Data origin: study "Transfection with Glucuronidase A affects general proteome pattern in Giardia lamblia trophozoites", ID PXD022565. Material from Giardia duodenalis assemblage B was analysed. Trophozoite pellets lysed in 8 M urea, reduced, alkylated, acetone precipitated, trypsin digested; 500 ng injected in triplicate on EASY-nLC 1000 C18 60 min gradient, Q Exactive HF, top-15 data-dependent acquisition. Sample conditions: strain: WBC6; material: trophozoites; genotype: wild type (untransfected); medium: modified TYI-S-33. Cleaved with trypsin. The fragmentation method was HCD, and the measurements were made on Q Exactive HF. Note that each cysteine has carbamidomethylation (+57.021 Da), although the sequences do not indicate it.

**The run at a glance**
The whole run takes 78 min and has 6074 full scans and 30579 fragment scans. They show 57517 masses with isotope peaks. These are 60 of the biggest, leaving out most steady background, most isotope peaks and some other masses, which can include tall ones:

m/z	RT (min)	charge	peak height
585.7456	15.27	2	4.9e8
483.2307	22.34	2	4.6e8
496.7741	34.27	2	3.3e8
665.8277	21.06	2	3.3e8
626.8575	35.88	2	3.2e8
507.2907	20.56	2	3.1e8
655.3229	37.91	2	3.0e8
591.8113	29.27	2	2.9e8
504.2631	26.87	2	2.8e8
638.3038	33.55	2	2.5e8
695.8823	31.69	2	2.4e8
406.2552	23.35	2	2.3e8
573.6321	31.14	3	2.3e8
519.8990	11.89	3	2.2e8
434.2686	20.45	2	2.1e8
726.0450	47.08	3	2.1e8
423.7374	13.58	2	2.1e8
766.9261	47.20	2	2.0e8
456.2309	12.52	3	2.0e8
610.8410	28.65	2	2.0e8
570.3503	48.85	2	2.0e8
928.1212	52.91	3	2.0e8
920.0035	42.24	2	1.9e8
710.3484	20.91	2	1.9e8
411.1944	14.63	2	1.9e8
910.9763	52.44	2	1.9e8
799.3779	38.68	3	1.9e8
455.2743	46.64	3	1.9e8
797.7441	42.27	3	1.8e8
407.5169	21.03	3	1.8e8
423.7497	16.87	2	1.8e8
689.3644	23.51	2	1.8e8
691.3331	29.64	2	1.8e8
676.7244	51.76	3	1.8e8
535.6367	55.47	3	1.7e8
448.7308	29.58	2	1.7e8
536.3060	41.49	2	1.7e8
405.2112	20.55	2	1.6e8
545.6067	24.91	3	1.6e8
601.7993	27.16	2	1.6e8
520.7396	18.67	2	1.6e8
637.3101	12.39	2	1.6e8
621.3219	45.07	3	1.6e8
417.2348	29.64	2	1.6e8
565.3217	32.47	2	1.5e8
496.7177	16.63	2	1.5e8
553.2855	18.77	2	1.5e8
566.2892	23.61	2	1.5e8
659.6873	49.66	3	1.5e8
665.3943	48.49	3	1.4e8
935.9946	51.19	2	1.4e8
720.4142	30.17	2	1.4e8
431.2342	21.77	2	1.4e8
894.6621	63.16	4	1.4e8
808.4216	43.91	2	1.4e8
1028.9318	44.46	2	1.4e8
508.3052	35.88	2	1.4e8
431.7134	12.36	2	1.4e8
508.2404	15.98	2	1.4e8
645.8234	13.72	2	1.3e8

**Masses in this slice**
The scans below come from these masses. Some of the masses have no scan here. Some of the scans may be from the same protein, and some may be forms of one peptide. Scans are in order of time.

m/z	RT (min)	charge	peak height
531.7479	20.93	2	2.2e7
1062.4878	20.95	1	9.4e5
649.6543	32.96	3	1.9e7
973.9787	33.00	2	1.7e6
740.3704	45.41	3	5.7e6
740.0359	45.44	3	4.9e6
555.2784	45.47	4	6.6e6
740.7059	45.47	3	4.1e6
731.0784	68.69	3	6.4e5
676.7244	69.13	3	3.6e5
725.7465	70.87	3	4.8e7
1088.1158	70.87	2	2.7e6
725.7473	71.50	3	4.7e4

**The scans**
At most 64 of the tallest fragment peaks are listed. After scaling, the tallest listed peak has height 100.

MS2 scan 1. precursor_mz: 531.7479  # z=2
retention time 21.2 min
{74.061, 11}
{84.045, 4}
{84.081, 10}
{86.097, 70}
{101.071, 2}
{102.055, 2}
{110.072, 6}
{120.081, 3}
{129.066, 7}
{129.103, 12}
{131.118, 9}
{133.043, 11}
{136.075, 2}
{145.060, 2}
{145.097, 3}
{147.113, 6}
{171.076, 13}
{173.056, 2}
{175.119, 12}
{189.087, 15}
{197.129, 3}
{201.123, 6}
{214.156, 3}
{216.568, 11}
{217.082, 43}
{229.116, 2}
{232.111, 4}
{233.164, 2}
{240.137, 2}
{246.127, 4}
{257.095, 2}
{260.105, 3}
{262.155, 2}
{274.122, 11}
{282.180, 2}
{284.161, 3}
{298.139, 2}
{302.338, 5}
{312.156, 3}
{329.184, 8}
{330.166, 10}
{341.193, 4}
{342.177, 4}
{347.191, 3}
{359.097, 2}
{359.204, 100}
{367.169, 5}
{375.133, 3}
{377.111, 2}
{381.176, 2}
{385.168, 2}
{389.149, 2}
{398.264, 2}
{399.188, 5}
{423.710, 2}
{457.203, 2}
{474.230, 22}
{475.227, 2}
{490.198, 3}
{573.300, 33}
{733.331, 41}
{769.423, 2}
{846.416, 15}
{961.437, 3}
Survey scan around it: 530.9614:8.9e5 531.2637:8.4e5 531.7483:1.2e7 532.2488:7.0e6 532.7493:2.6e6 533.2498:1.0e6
Peptide candidates:
#1 TDLCVDPSR [confident, 99%]
From: Protein Translation Elongation factor 2 (EF-2) (QR46_1356, A0A132NX19)
Fragment matches: {"y(1)": 175.119, "y(3)": 359.204, "y(4)": 474.230, "y(5)": 573.300, "y(6)": 733.331, "y(6)++": 367.169, "y(7)": 846.416, "y(7)++": 423.710, "y(8)": 961.437, "b(2)": 217.082, "b(3)": 330.166, "b(4)": 490.198, "y(3)-H2O": 341.193, "y(3)-NH3": 342.177, "y(4)-NH3": 457.203, "b(3)-H2O": 312.156, "a(1)": 74.061, "a(2)": 189.087, "int. CV-CO": 232.111, "int. LC-CO": 246.127, "int. CV": 260.105, "int. LC": 274.122, "int. CVD": 375.133, "int. DLC": 389.149, "int. VDPS": 399.188, "imm. L/I": 86.097, "imm. C(cam)": 133.043}

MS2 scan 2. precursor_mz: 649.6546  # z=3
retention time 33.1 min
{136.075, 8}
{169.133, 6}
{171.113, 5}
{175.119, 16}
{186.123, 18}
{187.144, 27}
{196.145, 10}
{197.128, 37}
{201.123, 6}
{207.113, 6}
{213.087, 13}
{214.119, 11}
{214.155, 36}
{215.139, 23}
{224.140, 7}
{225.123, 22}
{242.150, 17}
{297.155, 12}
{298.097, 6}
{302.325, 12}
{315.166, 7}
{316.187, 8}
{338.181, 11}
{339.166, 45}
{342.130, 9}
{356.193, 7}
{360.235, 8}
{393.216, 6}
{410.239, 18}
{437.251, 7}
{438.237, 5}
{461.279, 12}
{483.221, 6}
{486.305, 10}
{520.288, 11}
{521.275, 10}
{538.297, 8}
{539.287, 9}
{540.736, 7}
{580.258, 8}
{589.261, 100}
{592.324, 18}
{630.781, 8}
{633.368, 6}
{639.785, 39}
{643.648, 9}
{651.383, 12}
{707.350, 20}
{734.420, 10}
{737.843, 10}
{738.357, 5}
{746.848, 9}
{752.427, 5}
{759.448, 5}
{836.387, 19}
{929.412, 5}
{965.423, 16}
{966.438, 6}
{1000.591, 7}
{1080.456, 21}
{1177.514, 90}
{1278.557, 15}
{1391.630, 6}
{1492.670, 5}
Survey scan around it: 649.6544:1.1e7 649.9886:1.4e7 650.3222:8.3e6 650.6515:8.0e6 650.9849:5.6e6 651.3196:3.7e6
Peptide candidates:
#1 QLNVTLTPDEEDMTGKR [confident, 99%]
From: Protein Translation Elongation factor 2 (EF-2) (QR46_1356, A0A132NX19)
Fragment matches: {"y(1)": 175.119, "y(3)": 360.235, "y(4)": 461.279, "y(5)": 592.324, "y(6)": 707.350, "y(7)": 836.387, "y(8)": 965.423, "y(8)++": 483.221, "y(9)": 1080.456, "y(9)++": 540.736, "y(10)": 1177.514, "y(10)++": 589.261, "y(11)": 1278.557, "y(11)++": 639.785, "y(12)": 1391.630, "y(13)": 1492.670, "y(13)++": 746.848, "b(2)": 242.150, "b(3)": 356.193, "y(10)-H2O++": 580.258, "y(11)-H2O++": 630.781, "y(13)-H2O++": 737.843, "b(2)-H2O": 224.140, "b(2)-NH3": 225.123, "b(3)-H2O": 338.181, "b(3)-NH3": 339.166, "b(4)-H2O": 437.251, "b(4)-NH3": 438.237, "b(5)-H2O": 538.297, "b(5)-NH3": 539.287, "b(6)-H2O": 651.383, "b(7)-H2O": 752.427, "a(2)": 214.155, "precursor-H2O+++": 643.648, "int. GK": 186.123, "int. TL-CO": 187.144, "int. TL-H2O": 197.128, "int. VT": 201.123, "int. PD": 213.087, "int. NV": 214.119, "int. TL": 215.139, "int. NVT-H2O": 297.155, "int. NVT": 315.166, "int. TLT": 316.187, "int. PDE": 342.130}

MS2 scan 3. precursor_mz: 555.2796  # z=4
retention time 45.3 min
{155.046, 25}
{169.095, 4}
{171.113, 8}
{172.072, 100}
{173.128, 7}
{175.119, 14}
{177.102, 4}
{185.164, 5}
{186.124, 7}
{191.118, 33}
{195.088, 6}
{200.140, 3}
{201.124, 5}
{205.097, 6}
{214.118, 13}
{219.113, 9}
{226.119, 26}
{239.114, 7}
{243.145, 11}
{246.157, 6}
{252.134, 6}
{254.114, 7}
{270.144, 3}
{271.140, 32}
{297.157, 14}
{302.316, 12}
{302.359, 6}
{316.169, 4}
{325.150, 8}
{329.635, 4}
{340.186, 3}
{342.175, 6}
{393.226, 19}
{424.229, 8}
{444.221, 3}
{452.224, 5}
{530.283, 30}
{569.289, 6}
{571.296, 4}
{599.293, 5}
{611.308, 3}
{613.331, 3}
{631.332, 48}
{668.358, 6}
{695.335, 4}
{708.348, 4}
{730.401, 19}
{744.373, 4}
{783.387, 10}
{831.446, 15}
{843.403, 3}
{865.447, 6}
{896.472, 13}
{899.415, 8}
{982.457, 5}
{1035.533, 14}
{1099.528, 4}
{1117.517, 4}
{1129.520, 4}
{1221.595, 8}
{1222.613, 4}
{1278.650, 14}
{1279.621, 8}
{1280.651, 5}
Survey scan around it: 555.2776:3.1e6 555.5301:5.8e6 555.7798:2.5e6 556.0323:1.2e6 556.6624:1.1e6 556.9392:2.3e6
Peptide candidates:
#1 GNVAFGSGLHGWGFTVTHFAR [confident, 99%]
From: Protein Translation Elongation factor 2 (EF-2) (QR46_1356, A0A132NX19)
Fragment matches: {"y(1)": 175.119, "y(2)": 246.157, "y(3)": 393.226, "y(4)": 530.283, "y(5)": 631.332, "y(5)++": 316.169, "y(6)": 730.401, "y(7)": 831.446, "y(9)": 1035.533, "y(10)": 1221.595, "y(10)++": 611.308, "y(11)": 1278.650, "y(12)++": 708.348, "y(16)++": 865.447, "b(2)": 172.072, "b(3)": 271.140, "b(4)": 342.175, "y(5)-H2O": 613.331, "b(2)-NH3": 155.046, "b(3)-NH3": 254.114, "b(4)-NH3": 325.150, "a(3)": 243.145, "int. VA": 171.113, "int. TV-CO": 173.128, "int. FG-CO": 177.102, "int. NV-CO": 186.124, "int. AF-CO": 191.118, "int. HG": 195.088, "int. TV": 201.124, "int. FG": 205.097, "int. NV": 214.118, "int. AF": 219.113, "int. TH": 239.114}

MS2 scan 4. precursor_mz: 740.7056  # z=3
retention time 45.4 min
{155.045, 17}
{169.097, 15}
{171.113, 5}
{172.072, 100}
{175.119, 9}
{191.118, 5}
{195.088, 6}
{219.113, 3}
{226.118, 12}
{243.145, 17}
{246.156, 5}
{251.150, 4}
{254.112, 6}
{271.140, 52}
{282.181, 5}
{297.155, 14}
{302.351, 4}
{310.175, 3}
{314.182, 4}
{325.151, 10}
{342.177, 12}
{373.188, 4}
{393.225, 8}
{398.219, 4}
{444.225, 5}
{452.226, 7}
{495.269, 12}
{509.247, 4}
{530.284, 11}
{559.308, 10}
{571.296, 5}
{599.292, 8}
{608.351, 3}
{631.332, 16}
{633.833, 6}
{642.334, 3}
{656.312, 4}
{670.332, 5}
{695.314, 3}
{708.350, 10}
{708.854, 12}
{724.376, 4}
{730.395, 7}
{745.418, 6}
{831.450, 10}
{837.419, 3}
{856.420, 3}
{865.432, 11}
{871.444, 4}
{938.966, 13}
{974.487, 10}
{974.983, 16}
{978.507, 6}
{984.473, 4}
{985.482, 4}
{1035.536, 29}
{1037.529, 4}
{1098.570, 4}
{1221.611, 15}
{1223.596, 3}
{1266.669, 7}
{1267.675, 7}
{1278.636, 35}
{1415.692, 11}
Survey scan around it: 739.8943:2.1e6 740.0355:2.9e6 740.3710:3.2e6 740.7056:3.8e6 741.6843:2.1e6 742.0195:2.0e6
Peptide candidates:
#1 GNVAFGSGLHGWGFTVTHFAR with an M+2 precursor [confident, 99%]
From: Protein Translation Elongation factor 2 (EF-2) (QR46_1356, A0A132NX19)
Fragment matches: {"y(1)": 175.119, "y(2)": 246.156, "y(3)": 393.225, "y(4)": 530.284, "y(5)": 631.332, "y(6)": 730.395, "y(7)": 831.450, "y(8)": 978.507, "y(9)": 1035.536, "y(10)": 1221.611, "y(11)": 1278.636, "y(12)": 1415.692, "y(12)++": 708.350, "y(16)++": 865.432, "y(17)++": 938.966, "y(18)++": 974.487, "b(2)": 172.072, "b(3)": 271.140, "b(4)": 342.177, "y(16)-H2O++": 856.420, "b(2)-NH3": 155.045, "b(3)-NH3": 254.112, "b(4)-NH3": 325.151, "a(3)": 243.145, "a(4)": 314.182, "int. VA": 171.113, "int. AF-CO": 191.118, "int. HG": 195.088, "int. AF": 219.113, "int. LH": 251.150, "y(12)++ M+1": 708.854, "y(18)++ M+1": 974.983}

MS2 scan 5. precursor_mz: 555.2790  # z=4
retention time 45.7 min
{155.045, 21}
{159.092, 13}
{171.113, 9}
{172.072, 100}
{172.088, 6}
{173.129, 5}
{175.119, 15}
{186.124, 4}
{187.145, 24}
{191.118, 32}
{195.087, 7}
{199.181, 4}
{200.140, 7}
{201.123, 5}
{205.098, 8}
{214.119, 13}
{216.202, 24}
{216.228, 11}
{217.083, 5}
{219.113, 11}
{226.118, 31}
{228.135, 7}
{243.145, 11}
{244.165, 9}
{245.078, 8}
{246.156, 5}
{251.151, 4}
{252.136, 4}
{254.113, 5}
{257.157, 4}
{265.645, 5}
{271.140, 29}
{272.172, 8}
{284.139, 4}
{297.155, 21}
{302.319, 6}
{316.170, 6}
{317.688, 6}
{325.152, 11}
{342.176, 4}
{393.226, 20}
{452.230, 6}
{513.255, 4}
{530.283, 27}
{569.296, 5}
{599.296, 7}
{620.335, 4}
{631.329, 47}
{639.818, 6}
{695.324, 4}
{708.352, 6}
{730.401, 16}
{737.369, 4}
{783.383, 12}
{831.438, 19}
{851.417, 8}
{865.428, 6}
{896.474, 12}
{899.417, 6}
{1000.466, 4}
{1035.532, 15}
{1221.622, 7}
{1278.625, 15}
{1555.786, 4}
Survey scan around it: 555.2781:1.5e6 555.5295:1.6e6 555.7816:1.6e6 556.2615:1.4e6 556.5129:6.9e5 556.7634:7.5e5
Same precursor as scan 3 and at about the same time. The peaks in common include scan 3's y(5), y(5)++, y(6), y(7), y(9), y(11), y(12)++ and y(16)++.
Peptide candidates:
#1 GNVAFGSGLHGWGFTVTHFAR [confident, 99%]
From: Protein Translation Elongation factor 2 (EF-2) (QR46_1356, A0A132NX19)
Fragment matches: {"y(1)": 175.119, "y(2)": 246.156, "y(3)": 393.226, "y(4)": 530.283, "y(4)++": 265.645, "y(5)": 631.329, "y(5)++": 316.170, "y(6)": 730.401, "y(7)": 831.438, "y(9)": 1035.532, "y(10)": 1221.622, "y(11)": 1278.625, "y(11)++": 639.818, "y(12)++": 708.352, "y(16)++": 865.428, "b(2)": 172.072, "b(3)": 271.140, "b(4)": 342.176, "y(4)-NH3": 513.255, "b(2)-NH3": 155.045, "b(3)-NH3": 254.113, "b(4)-NH3": 325.152, "a(3)": 243.145, "int. VA": 171.113, "int. TV-CO": 173.129, "int. NV-CO": 186.124, "int. AF-CO": 191.118, "int. HG": 195.087, "int. TV": 201.123, "int. FG": 205.098, "int. NV": 214.119, "int. AF": 219.113, "int. LH": 251.151, "imm. W": 159.092}

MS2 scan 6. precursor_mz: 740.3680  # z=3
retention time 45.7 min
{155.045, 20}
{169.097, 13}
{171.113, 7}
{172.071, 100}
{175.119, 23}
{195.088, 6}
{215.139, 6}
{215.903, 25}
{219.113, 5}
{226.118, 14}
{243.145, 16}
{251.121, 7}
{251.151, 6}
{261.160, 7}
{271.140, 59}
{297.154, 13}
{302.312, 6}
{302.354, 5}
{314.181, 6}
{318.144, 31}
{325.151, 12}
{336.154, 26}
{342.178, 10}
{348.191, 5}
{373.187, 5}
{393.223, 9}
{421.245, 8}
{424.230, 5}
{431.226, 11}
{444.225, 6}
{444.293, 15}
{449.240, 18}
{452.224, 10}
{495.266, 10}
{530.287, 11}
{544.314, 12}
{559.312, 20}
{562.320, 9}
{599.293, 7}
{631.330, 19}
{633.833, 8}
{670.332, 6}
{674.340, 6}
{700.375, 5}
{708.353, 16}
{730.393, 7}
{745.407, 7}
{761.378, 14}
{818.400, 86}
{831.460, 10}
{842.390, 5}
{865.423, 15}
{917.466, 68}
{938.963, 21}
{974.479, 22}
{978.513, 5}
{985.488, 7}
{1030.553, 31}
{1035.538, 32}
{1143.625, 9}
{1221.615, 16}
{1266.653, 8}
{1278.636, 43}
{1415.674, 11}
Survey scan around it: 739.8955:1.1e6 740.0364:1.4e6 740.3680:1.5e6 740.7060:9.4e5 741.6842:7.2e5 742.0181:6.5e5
Peptide candidates:
#1 GNVAFGSGLHGWGFTVTHFAR with an M+1 precursor [confident, 99%]
From: Protein Translation Elongation factor 2 (EF-2) (QR46_1356, A0A132NX19)
Fragment matches: {"y(1)": 175.119, "y(3)": 393.223, "y(4)": 530.287, "y(5)": 631.330, "y(6)": 730.393, "y(8)": 978.513, "y(9)": 1035.538, "y(10)": 1221.615, "y(11)": 1278.636, "y(12)": 1415.674, "y(12)++": 708.353, "y(16)++": 865.423, "y(17)++": 938.963, "y(18)++": 974.479, "b(2)": 172.071, "b(3)": 271.140, "b(4)": 342.178, "b(2)-NH3": 155.045, "b(4)-NH3": 325.151, "a(3)": 243.145, "a(4)": 314.181, "int. VA": 171.113, "int. HG": 195.088, "int. AF": 219.113, "int. LH": 251.151, "int. FTV": 348.191, "int. FTVT": 449.240}

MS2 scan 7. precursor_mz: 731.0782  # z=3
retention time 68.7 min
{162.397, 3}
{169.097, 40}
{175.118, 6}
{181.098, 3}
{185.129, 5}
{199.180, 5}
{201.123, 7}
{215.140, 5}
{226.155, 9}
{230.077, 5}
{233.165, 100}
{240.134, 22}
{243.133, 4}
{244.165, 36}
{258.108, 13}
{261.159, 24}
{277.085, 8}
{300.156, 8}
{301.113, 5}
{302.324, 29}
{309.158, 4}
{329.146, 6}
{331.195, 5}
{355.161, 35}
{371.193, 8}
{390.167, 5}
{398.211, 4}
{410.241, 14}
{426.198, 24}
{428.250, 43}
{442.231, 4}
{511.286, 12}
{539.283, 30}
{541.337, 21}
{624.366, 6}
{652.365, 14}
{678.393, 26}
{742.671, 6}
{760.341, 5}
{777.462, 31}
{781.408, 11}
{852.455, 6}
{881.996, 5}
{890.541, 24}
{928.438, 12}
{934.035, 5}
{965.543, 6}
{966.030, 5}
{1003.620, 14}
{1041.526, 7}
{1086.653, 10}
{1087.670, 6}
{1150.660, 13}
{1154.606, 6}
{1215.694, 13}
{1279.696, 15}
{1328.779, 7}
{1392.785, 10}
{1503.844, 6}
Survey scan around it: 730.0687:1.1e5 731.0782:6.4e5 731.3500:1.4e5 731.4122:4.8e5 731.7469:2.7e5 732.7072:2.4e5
Peptide candidates:
#1 FLPAADALLEM[+15.9949]IIVHLPSPK [confident, 99%]
From: Protein Translation Elongation factor 2 (EF-2) (QR46_1356, A0A132NX19)
Fragment matches: {"y(2)": 244.165, "y(3)": 331.195, "y(4)": 428.250, "y(5)": 541.337, "y(6)": 678.393, "y(7)": 777.462, "y(8)": 890.541, "y(9)": 1003.620, "y(10)": 1150.660, "y(11)": 1279.696, "y(12)": 1392.785, "y(16)++": 881.996, "y(18)++": 966.030, "b(2)": 261.159, "y(2)-H2O": 226.155, "y(4)-H2O": 410.241, "y(18)-CH4SO++": 934.035, "b(18)-H2O++": 965.543, "a(2)": 233.165, "int. PA": 169.097, "int. AL": 185.129, "int. LE-CO": 215.140, "int. PAA": 240.134, "int. LE": 243.133, "int. AAD": 258.108, "int. EM[+15.9949]": 277.085, "int. DAL": 300.156, "int. AADA": 329.146, "int. PAAD": 355.161, "int. ADAL": 371.193, "int. LEM[+15.9949]": 390.167, "int. PAADA": 426.198, "int. PAADAL": 539.283}

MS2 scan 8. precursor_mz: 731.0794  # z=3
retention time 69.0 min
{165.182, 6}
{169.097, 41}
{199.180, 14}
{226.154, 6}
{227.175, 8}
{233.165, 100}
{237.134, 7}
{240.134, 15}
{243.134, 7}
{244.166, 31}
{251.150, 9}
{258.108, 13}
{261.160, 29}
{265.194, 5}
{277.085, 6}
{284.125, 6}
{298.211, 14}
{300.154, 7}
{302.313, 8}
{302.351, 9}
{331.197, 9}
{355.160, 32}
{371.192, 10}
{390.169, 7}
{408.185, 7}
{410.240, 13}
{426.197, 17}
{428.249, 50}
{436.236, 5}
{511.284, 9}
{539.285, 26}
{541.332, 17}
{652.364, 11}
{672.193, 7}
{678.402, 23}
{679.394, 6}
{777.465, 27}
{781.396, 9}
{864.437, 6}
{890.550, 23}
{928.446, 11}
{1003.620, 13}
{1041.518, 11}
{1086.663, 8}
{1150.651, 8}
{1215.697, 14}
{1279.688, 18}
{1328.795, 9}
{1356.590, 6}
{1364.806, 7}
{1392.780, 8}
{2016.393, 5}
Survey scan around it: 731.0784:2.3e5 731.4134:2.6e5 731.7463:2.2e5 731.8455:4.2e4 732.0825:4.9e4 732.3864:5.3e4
The same precursor as scan 7 and at about the same time. Recurring here: that scan's y(5), y(6), y(7), y(8), y(9), y(10), y(11) and y(12).
Peptide candidates:
#1 FLPAADALLEM[+15.9949]IIVHLPSPK [confident, 99%]
From: Protein Translation Elongation factor 2 (EF-2) (QR46_1356, A0A132NX19)
Fragment matches: {"y(2)": 244.166, "y(3)": 331.197, "y(4)": 428.249, "y(5)": 541.332, "y(6)": 678.402, "y(7)": 777.465, "y(8)": 890.550, "y(9)": 1003.620, "y(10)": 1150.651, "y(11)": 1279.688, "y(12)": 1392.780, "b(2)": 261.160, "y(2)-H2O": 226.154, "y(4)-H2O": 410.240, "y(10)-CH4SO": 1086.663, "y(12)-CH4SO": 1328.795, "a(2)": 233.165, "int. PA": 169.097, "int. LL-CO": 199.180, "int. LL": 227.175, "int. VH": 237.134, "int. PAA": 240.134, "int. LE": 243.134, "int. HL": 251.150, "int. AAD": 258.108, "int. EM[+15.9949]": 277.085, "int. ALL": 298.211, "int. DAL": 300.154, "int. PAAD": 355.160, "int. ADAL": 371.192, "int. LEM[+15.9949]": 390.169, "int. PAADA": 426.197, "int. PAADAL": 539.285}

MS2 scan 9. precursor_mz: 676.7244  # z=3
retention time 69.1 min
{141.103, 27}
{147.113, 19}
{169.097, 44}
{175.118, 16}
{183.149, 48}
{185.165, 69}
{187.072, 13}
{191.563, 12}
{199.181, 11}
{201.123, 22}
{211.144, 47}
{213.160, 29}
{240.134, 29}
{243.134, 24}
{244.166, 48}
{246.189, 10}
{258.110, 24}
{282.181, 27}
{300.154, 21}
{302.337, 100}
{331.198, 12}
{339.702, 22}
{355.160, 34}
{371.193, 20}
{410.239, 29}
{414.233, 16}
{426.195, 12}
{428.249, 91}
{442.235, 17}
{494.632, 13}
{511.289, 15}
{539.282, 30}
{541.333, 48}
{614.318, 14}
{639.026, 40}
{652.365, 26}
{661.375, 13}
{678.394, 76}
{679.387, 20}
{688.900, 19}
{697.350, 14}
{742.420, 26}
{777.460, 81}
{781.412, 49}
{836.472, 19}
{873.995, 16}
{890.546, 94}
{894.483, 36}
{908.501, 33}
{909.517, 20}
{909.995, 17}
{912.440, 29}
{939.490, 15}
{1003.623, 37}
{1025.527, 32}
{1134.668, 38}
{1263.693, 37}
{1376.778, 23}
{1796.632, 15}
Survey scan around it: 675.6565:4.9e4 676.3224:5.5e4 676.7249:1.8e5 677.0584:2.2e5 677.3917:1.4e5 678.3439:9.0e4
Compared with scan 7, this peptide measures about 163.06 Da lighter. Recurring here: scan 7's y(2), y(3), y(4), y(5), y(6), y(7), y(8) and y(9).
Peptide candidates:
#1 LPAADALLEMIIVHLPSPK [confident, 99%]
From: Protein Translation Elongation factor 2 (EF-2) (QR46_1356, A0A132NX19)
Fragment matches: {"y(1)": 147.113, "y(2)": 244.166, "y(3)": 331.198, "y(4)": 428.249, "y(5)": 541.333, "y(6)": 678.394, "y(6)++": 339.702, "y(7)": 777.460, "y(8)": 890.546, "y(9)": 1003.623, "y(10)": 1134.668, "y(11)": 1263.693, "y(12)": 1376.778, "y(12)++": 688.900, "y(16)++": 873.995, "y(17)++": 909.517, "y(18)+++": 639.026, "b(2)": 211.144, "b(3)": 282.181, "b(6)": 539.282, "b(7)": 652.365, "b(9)": 894.483, "b(10)": 1025.527, "y(4)-H2O": 410.239, "y(6)-NH3": 661.375, "a(2)": 183.149, "a(6)": 511.289, "int. PA-CO": 141.103, "int. PA": 169.097, "int. IV-CO": 185.165, "int. AD": 187.072, "int. IV": 213.160, "int. PAA": 240.134, "int. LE": 243.134, "int. AAD": 258.110, "int. DAL": 300.154, "int. PAAD": 355.160, "int. ADAL": 371.193, "int. PAADA": 426.195}

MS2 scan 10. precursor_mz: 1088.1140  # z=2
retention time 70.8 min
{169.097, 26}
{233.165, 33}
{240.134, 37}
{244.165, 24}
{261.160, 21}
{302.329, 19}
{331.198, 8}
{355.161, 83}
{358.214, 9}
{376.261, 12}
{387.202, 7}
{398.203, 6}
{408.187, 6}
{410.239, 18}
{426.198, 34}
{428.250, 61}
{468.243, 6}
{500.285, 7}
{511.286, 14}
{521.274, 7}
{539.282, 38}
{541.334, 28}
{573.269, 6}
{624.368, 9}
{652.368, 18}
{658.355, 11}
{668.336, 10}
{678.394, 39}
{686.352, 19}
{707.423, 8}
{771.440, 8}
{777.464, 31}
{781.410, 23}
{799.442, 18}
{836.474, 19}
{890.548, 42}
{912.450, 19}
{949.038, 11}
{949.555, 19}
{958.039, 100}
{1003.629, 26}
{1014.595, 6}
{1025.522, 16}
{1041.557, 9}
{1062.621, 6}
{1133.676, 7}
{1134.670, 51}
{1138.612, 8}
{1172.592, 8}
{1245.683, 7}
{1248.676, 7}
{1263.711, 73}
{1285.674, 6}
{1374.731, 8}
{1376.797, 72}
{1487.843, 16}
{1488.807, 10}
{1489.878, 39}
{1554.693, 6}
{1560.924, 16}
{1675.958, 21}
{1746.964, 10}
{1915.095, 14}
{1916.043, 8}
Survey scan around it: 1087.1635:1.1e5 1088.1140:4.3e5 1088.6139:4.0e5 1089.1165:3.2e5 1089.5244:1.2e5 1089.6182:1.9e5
Compared with scan 7, the neutral mass is about 16.00 Da lighter. Shared peaks include scan 7's y(2), y(3), y(4), y(5), y(6), y(7), y(8) and y(9). Moved by the same mass, divided by the ion's charge: that scan's y(10) to 1134.670, y(11) to 1263.711, y(12) to 1376.797, y(18)++ to 958.039.
Peptide candidates:
#1 FLPAADALLEMIIVHLPSPK [confident, 99%]
From: Protein Translation Elongation factor 2 (EF-2) (QR46_1356, A0A132NX19)
Fragment matches: {"y(2)": 244.165, "y(3)": 331.198, "y(4)": 428.250, "y(5)": 541.334, "y(6)": 678.394, "y(7)": 777.464, "y(8)": 890.548, "y(9)": 1003.629, "y(10)": 1134.670, "y(11)": 1263.711, "y(12)": 1376.797, "y(13)": 1489.878, "y(14)": 1560.924, "y(15)": 1675.958, "y(16)": 1746.964, "y(18)": 1915.095, "y(18)++": 958.039, "y(19)++": 1014.595, "b(2)": 261.160, "b(3)": 358.214, "b(5)": 500.285, "b(7)": 686.352, "b(8)": 799.442, "b(10)": 1041.557, "b(11)": 1172.592, "b(12)": 1285.674, "y(4)-H2O": 410.239, "y(18)-H2O++": 949.038, "b(7)-H2O": 668.336, "a(2)": 233.165, "a(7)": 658.355, "a(8)": 771.440, "int. PA": 169.097, "int. PAA": 240.134, "int. PAAD": 355.161, "int. PAADA": 426.198, "int. PAADAL": 539.282}

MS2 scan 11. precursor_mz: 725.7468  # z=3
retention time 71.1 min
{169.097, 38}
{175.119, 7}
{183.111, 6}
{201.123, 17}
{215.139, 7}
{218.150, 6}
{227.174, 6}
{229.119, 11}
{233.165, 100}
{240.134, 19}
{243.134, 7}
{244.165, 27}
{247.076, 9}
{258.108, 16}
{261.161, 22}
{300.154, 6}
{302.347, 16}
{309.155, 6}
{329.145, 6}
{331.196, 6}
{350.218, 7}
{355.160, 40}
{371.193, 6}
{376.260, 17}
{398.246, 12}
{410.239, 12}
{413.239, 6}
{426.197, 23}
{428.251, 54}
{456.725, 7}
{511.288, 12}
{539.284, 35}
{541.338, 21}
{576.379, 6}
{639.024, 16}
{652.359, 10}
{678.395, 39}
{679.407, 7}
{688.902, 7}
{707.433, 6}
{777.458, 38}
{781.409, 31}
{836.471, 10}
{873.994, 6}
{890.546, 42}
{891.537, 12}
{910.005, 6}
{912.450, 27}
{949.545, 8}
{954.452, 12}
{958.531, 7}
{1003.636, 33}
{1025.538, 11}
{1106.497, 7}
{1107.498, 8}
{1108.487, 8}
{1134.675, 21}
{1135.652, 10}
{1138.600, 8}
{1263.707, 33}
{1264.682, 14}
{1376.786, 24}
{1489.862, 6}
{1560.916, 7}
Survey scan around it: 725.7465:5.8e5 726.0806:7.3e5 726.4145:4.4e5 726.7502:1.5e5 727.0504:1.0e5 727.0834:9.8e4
Same neutral mass as scan 10, at another charge and at about the same time. Shared peaks include that scan's y(7), y(8), y(9), y(10), y(11), y(12), y(13) and y(14).
Peptide candidates:
#1 FLPAADALLEMIIVHLPSPK [confident, 99%]
From: Protein Translation Elongation factor 2 (EF-2) (QR46_1356, A0A132NX19)
Fragment matches: {"y(2)": 244.165, "y(3)": 331.196, "y(4)": 428.251, "y(5)": 541.338, "y(6)": 678.395, "y(7)": 777.458, "y(8)": 890.546, "y(9)": 1003.636, "y(10)": 1134.675, "y(11)": 1263.707, "y(12)": 1376.786, "y(12)++": 688.902, "y(13)": 1489.862, "y(14)": 1560.916, "y(16)++": 873.994, "y(18)+++": 639.024, "b(2)": 261.161, "y(4)-H2O": 410.239, "y(18)-NH3++": 949.545, "b(8)-H2O": 781.409, "a(2)": 233.165, "int. PA": 169.097, "int. LE-CO": 215.139, "int. LL": 227.174, "int. PAA": 240.134, "int. LE": 243.134, "int. AAD": 258.108, "int. DAL": 300.154, "int. AADA": 329.145, "int. IVH": 350.218, "int. PAAD": 355.160, "int. ADAL": 371.193, "int. DALL": 413.239, "int. PAADA": 426.197, "int. PAADAL": 539.284}

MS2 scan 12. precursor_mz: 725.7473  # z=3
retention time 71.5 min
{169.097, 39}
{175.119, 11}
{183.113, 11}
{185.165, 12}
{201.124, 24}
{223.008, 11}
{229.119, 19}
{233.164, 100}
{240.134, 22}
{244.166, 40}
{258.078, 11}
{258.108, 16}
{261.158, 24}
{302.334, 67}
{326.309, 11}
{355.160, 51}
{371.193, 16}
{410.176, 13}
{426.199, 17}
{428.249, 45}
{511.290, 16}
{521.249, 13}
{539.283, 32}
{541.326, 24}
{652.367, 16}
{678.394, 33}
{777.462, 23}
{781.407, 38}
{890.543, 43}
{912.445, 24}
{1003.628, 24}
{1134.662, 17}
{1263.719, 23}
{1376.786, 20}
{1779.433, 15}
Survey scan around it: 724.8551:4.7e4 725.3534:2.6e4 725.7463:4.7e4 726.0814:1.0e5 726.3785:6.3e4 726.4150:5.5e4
The same precursor as scan 11 and at about the same time. Shared peaks include scan 11's y(5), y(6), y(7), y(8), y(9), y(10), y(11) and y(12).
Peptide candidates:
#1 FLPAADALLEMIIVHLPSPK [confident, 99%]
From: Protein Translation Elongation factor 2 (EF-2) (QR46_1356, A0A132NX19)
Fragment matches: {"y(2)": 244.166, "y(4)": 428.249, "y(5)": 541.326, "y(6)": 678.394, "y(7)": 777.462, "y(8)": 890.543, "y(9)": 1003.628, "y(10)": 1134.662, "y(11)": 1263.719, "y(12)": 1376.786, "b(2)": 261.158, "a(2)": 233.164, "int. PA": 169.097, "int. PAA": 240.134, "int. AAD": 258.108, "int. PAAD": 355.160, "int. ADAL": 371.193, "int. PAADA": 426.199, "int. PAADAL": 539.283}

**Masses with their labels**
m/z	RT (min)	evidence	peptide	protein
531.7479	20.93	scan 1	TDLCVDPSR	Protein Translation Elongation factor 2 (EF-2) (A0A132NX19)
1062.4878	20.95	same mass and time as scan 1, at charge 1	TDLCVDPSR	Protein Translation Elongation factor 2 (EF-2) (A0A132NX19)
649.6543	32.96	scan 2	QLNVTLTPDEEDMTGKR	Protein Translation Elongation factor 2 (EF-2) (A0A132NX19)
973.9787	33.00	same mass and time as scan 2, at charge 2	QLNVTLTPDEEDMTGKR	Protein Translation Elongation factor 2 (EF-2) (A0A132NX19)
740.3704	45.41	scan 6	GNVAFGSGLHGWGFTVTHFAR with an M+1 precursor	Protein Translation Elongation factor 2 (EF-2) (A0A132NX19)
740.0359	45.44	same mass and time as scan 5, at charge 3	GNVAFGSGLHGWGFTVTHFAR	Protein Translation Elongation factor 2 (EF-2) (A0A132NX19)
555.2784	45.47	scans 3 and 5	GNVAFGSGLHGWGFTVTHFAR	Protein Translation Elongation factor 2 (EF-2) (A0A132NX19)
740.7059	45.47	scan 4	GNVAFGSGLHGWGFTVTHFAR with an M+2 precursor	Protein Translation Elongation factor 2 (EF-2) (A0A132NX19)
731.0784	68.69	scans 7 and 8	FLPAADALLEM[+15.9949]IIVHLPSPK	Protein Translation Elongation factor 2 (EF-2) (A0A132NX19)
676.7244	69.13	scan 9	LPAADALLEMIIVHLPSPK	Protein Translation Elongation factor 2 (EF-2) (A0A132NX19)
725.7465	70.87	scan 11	FLPAADALLEMIIVHLPSPK	Protein Translation Elongation factor 2 (EF-2) (A0A132NX19)
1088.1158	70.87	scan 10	FLPAADALLEMIIVHLPSPK	Protein Translation Elongation factor 2 (EF-2) (A0A132NX19)
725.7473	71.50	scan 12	FLPAADALLEMIIVHLPSPK	Protein Translation Elongation factor 2 (EF-2) (A0A132NX19)

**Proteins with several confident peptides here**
- Scans 1, 2, 3, 4, 5, 6, 7, 8, 9, 10, 11 and 12: 5 peptides of Protein Translation Elongation factor 2 (EF-2) (QR46_1356, A0A132NX19). These scans cover residues 246-275, 350-366 and 375-394 of its 898 residues.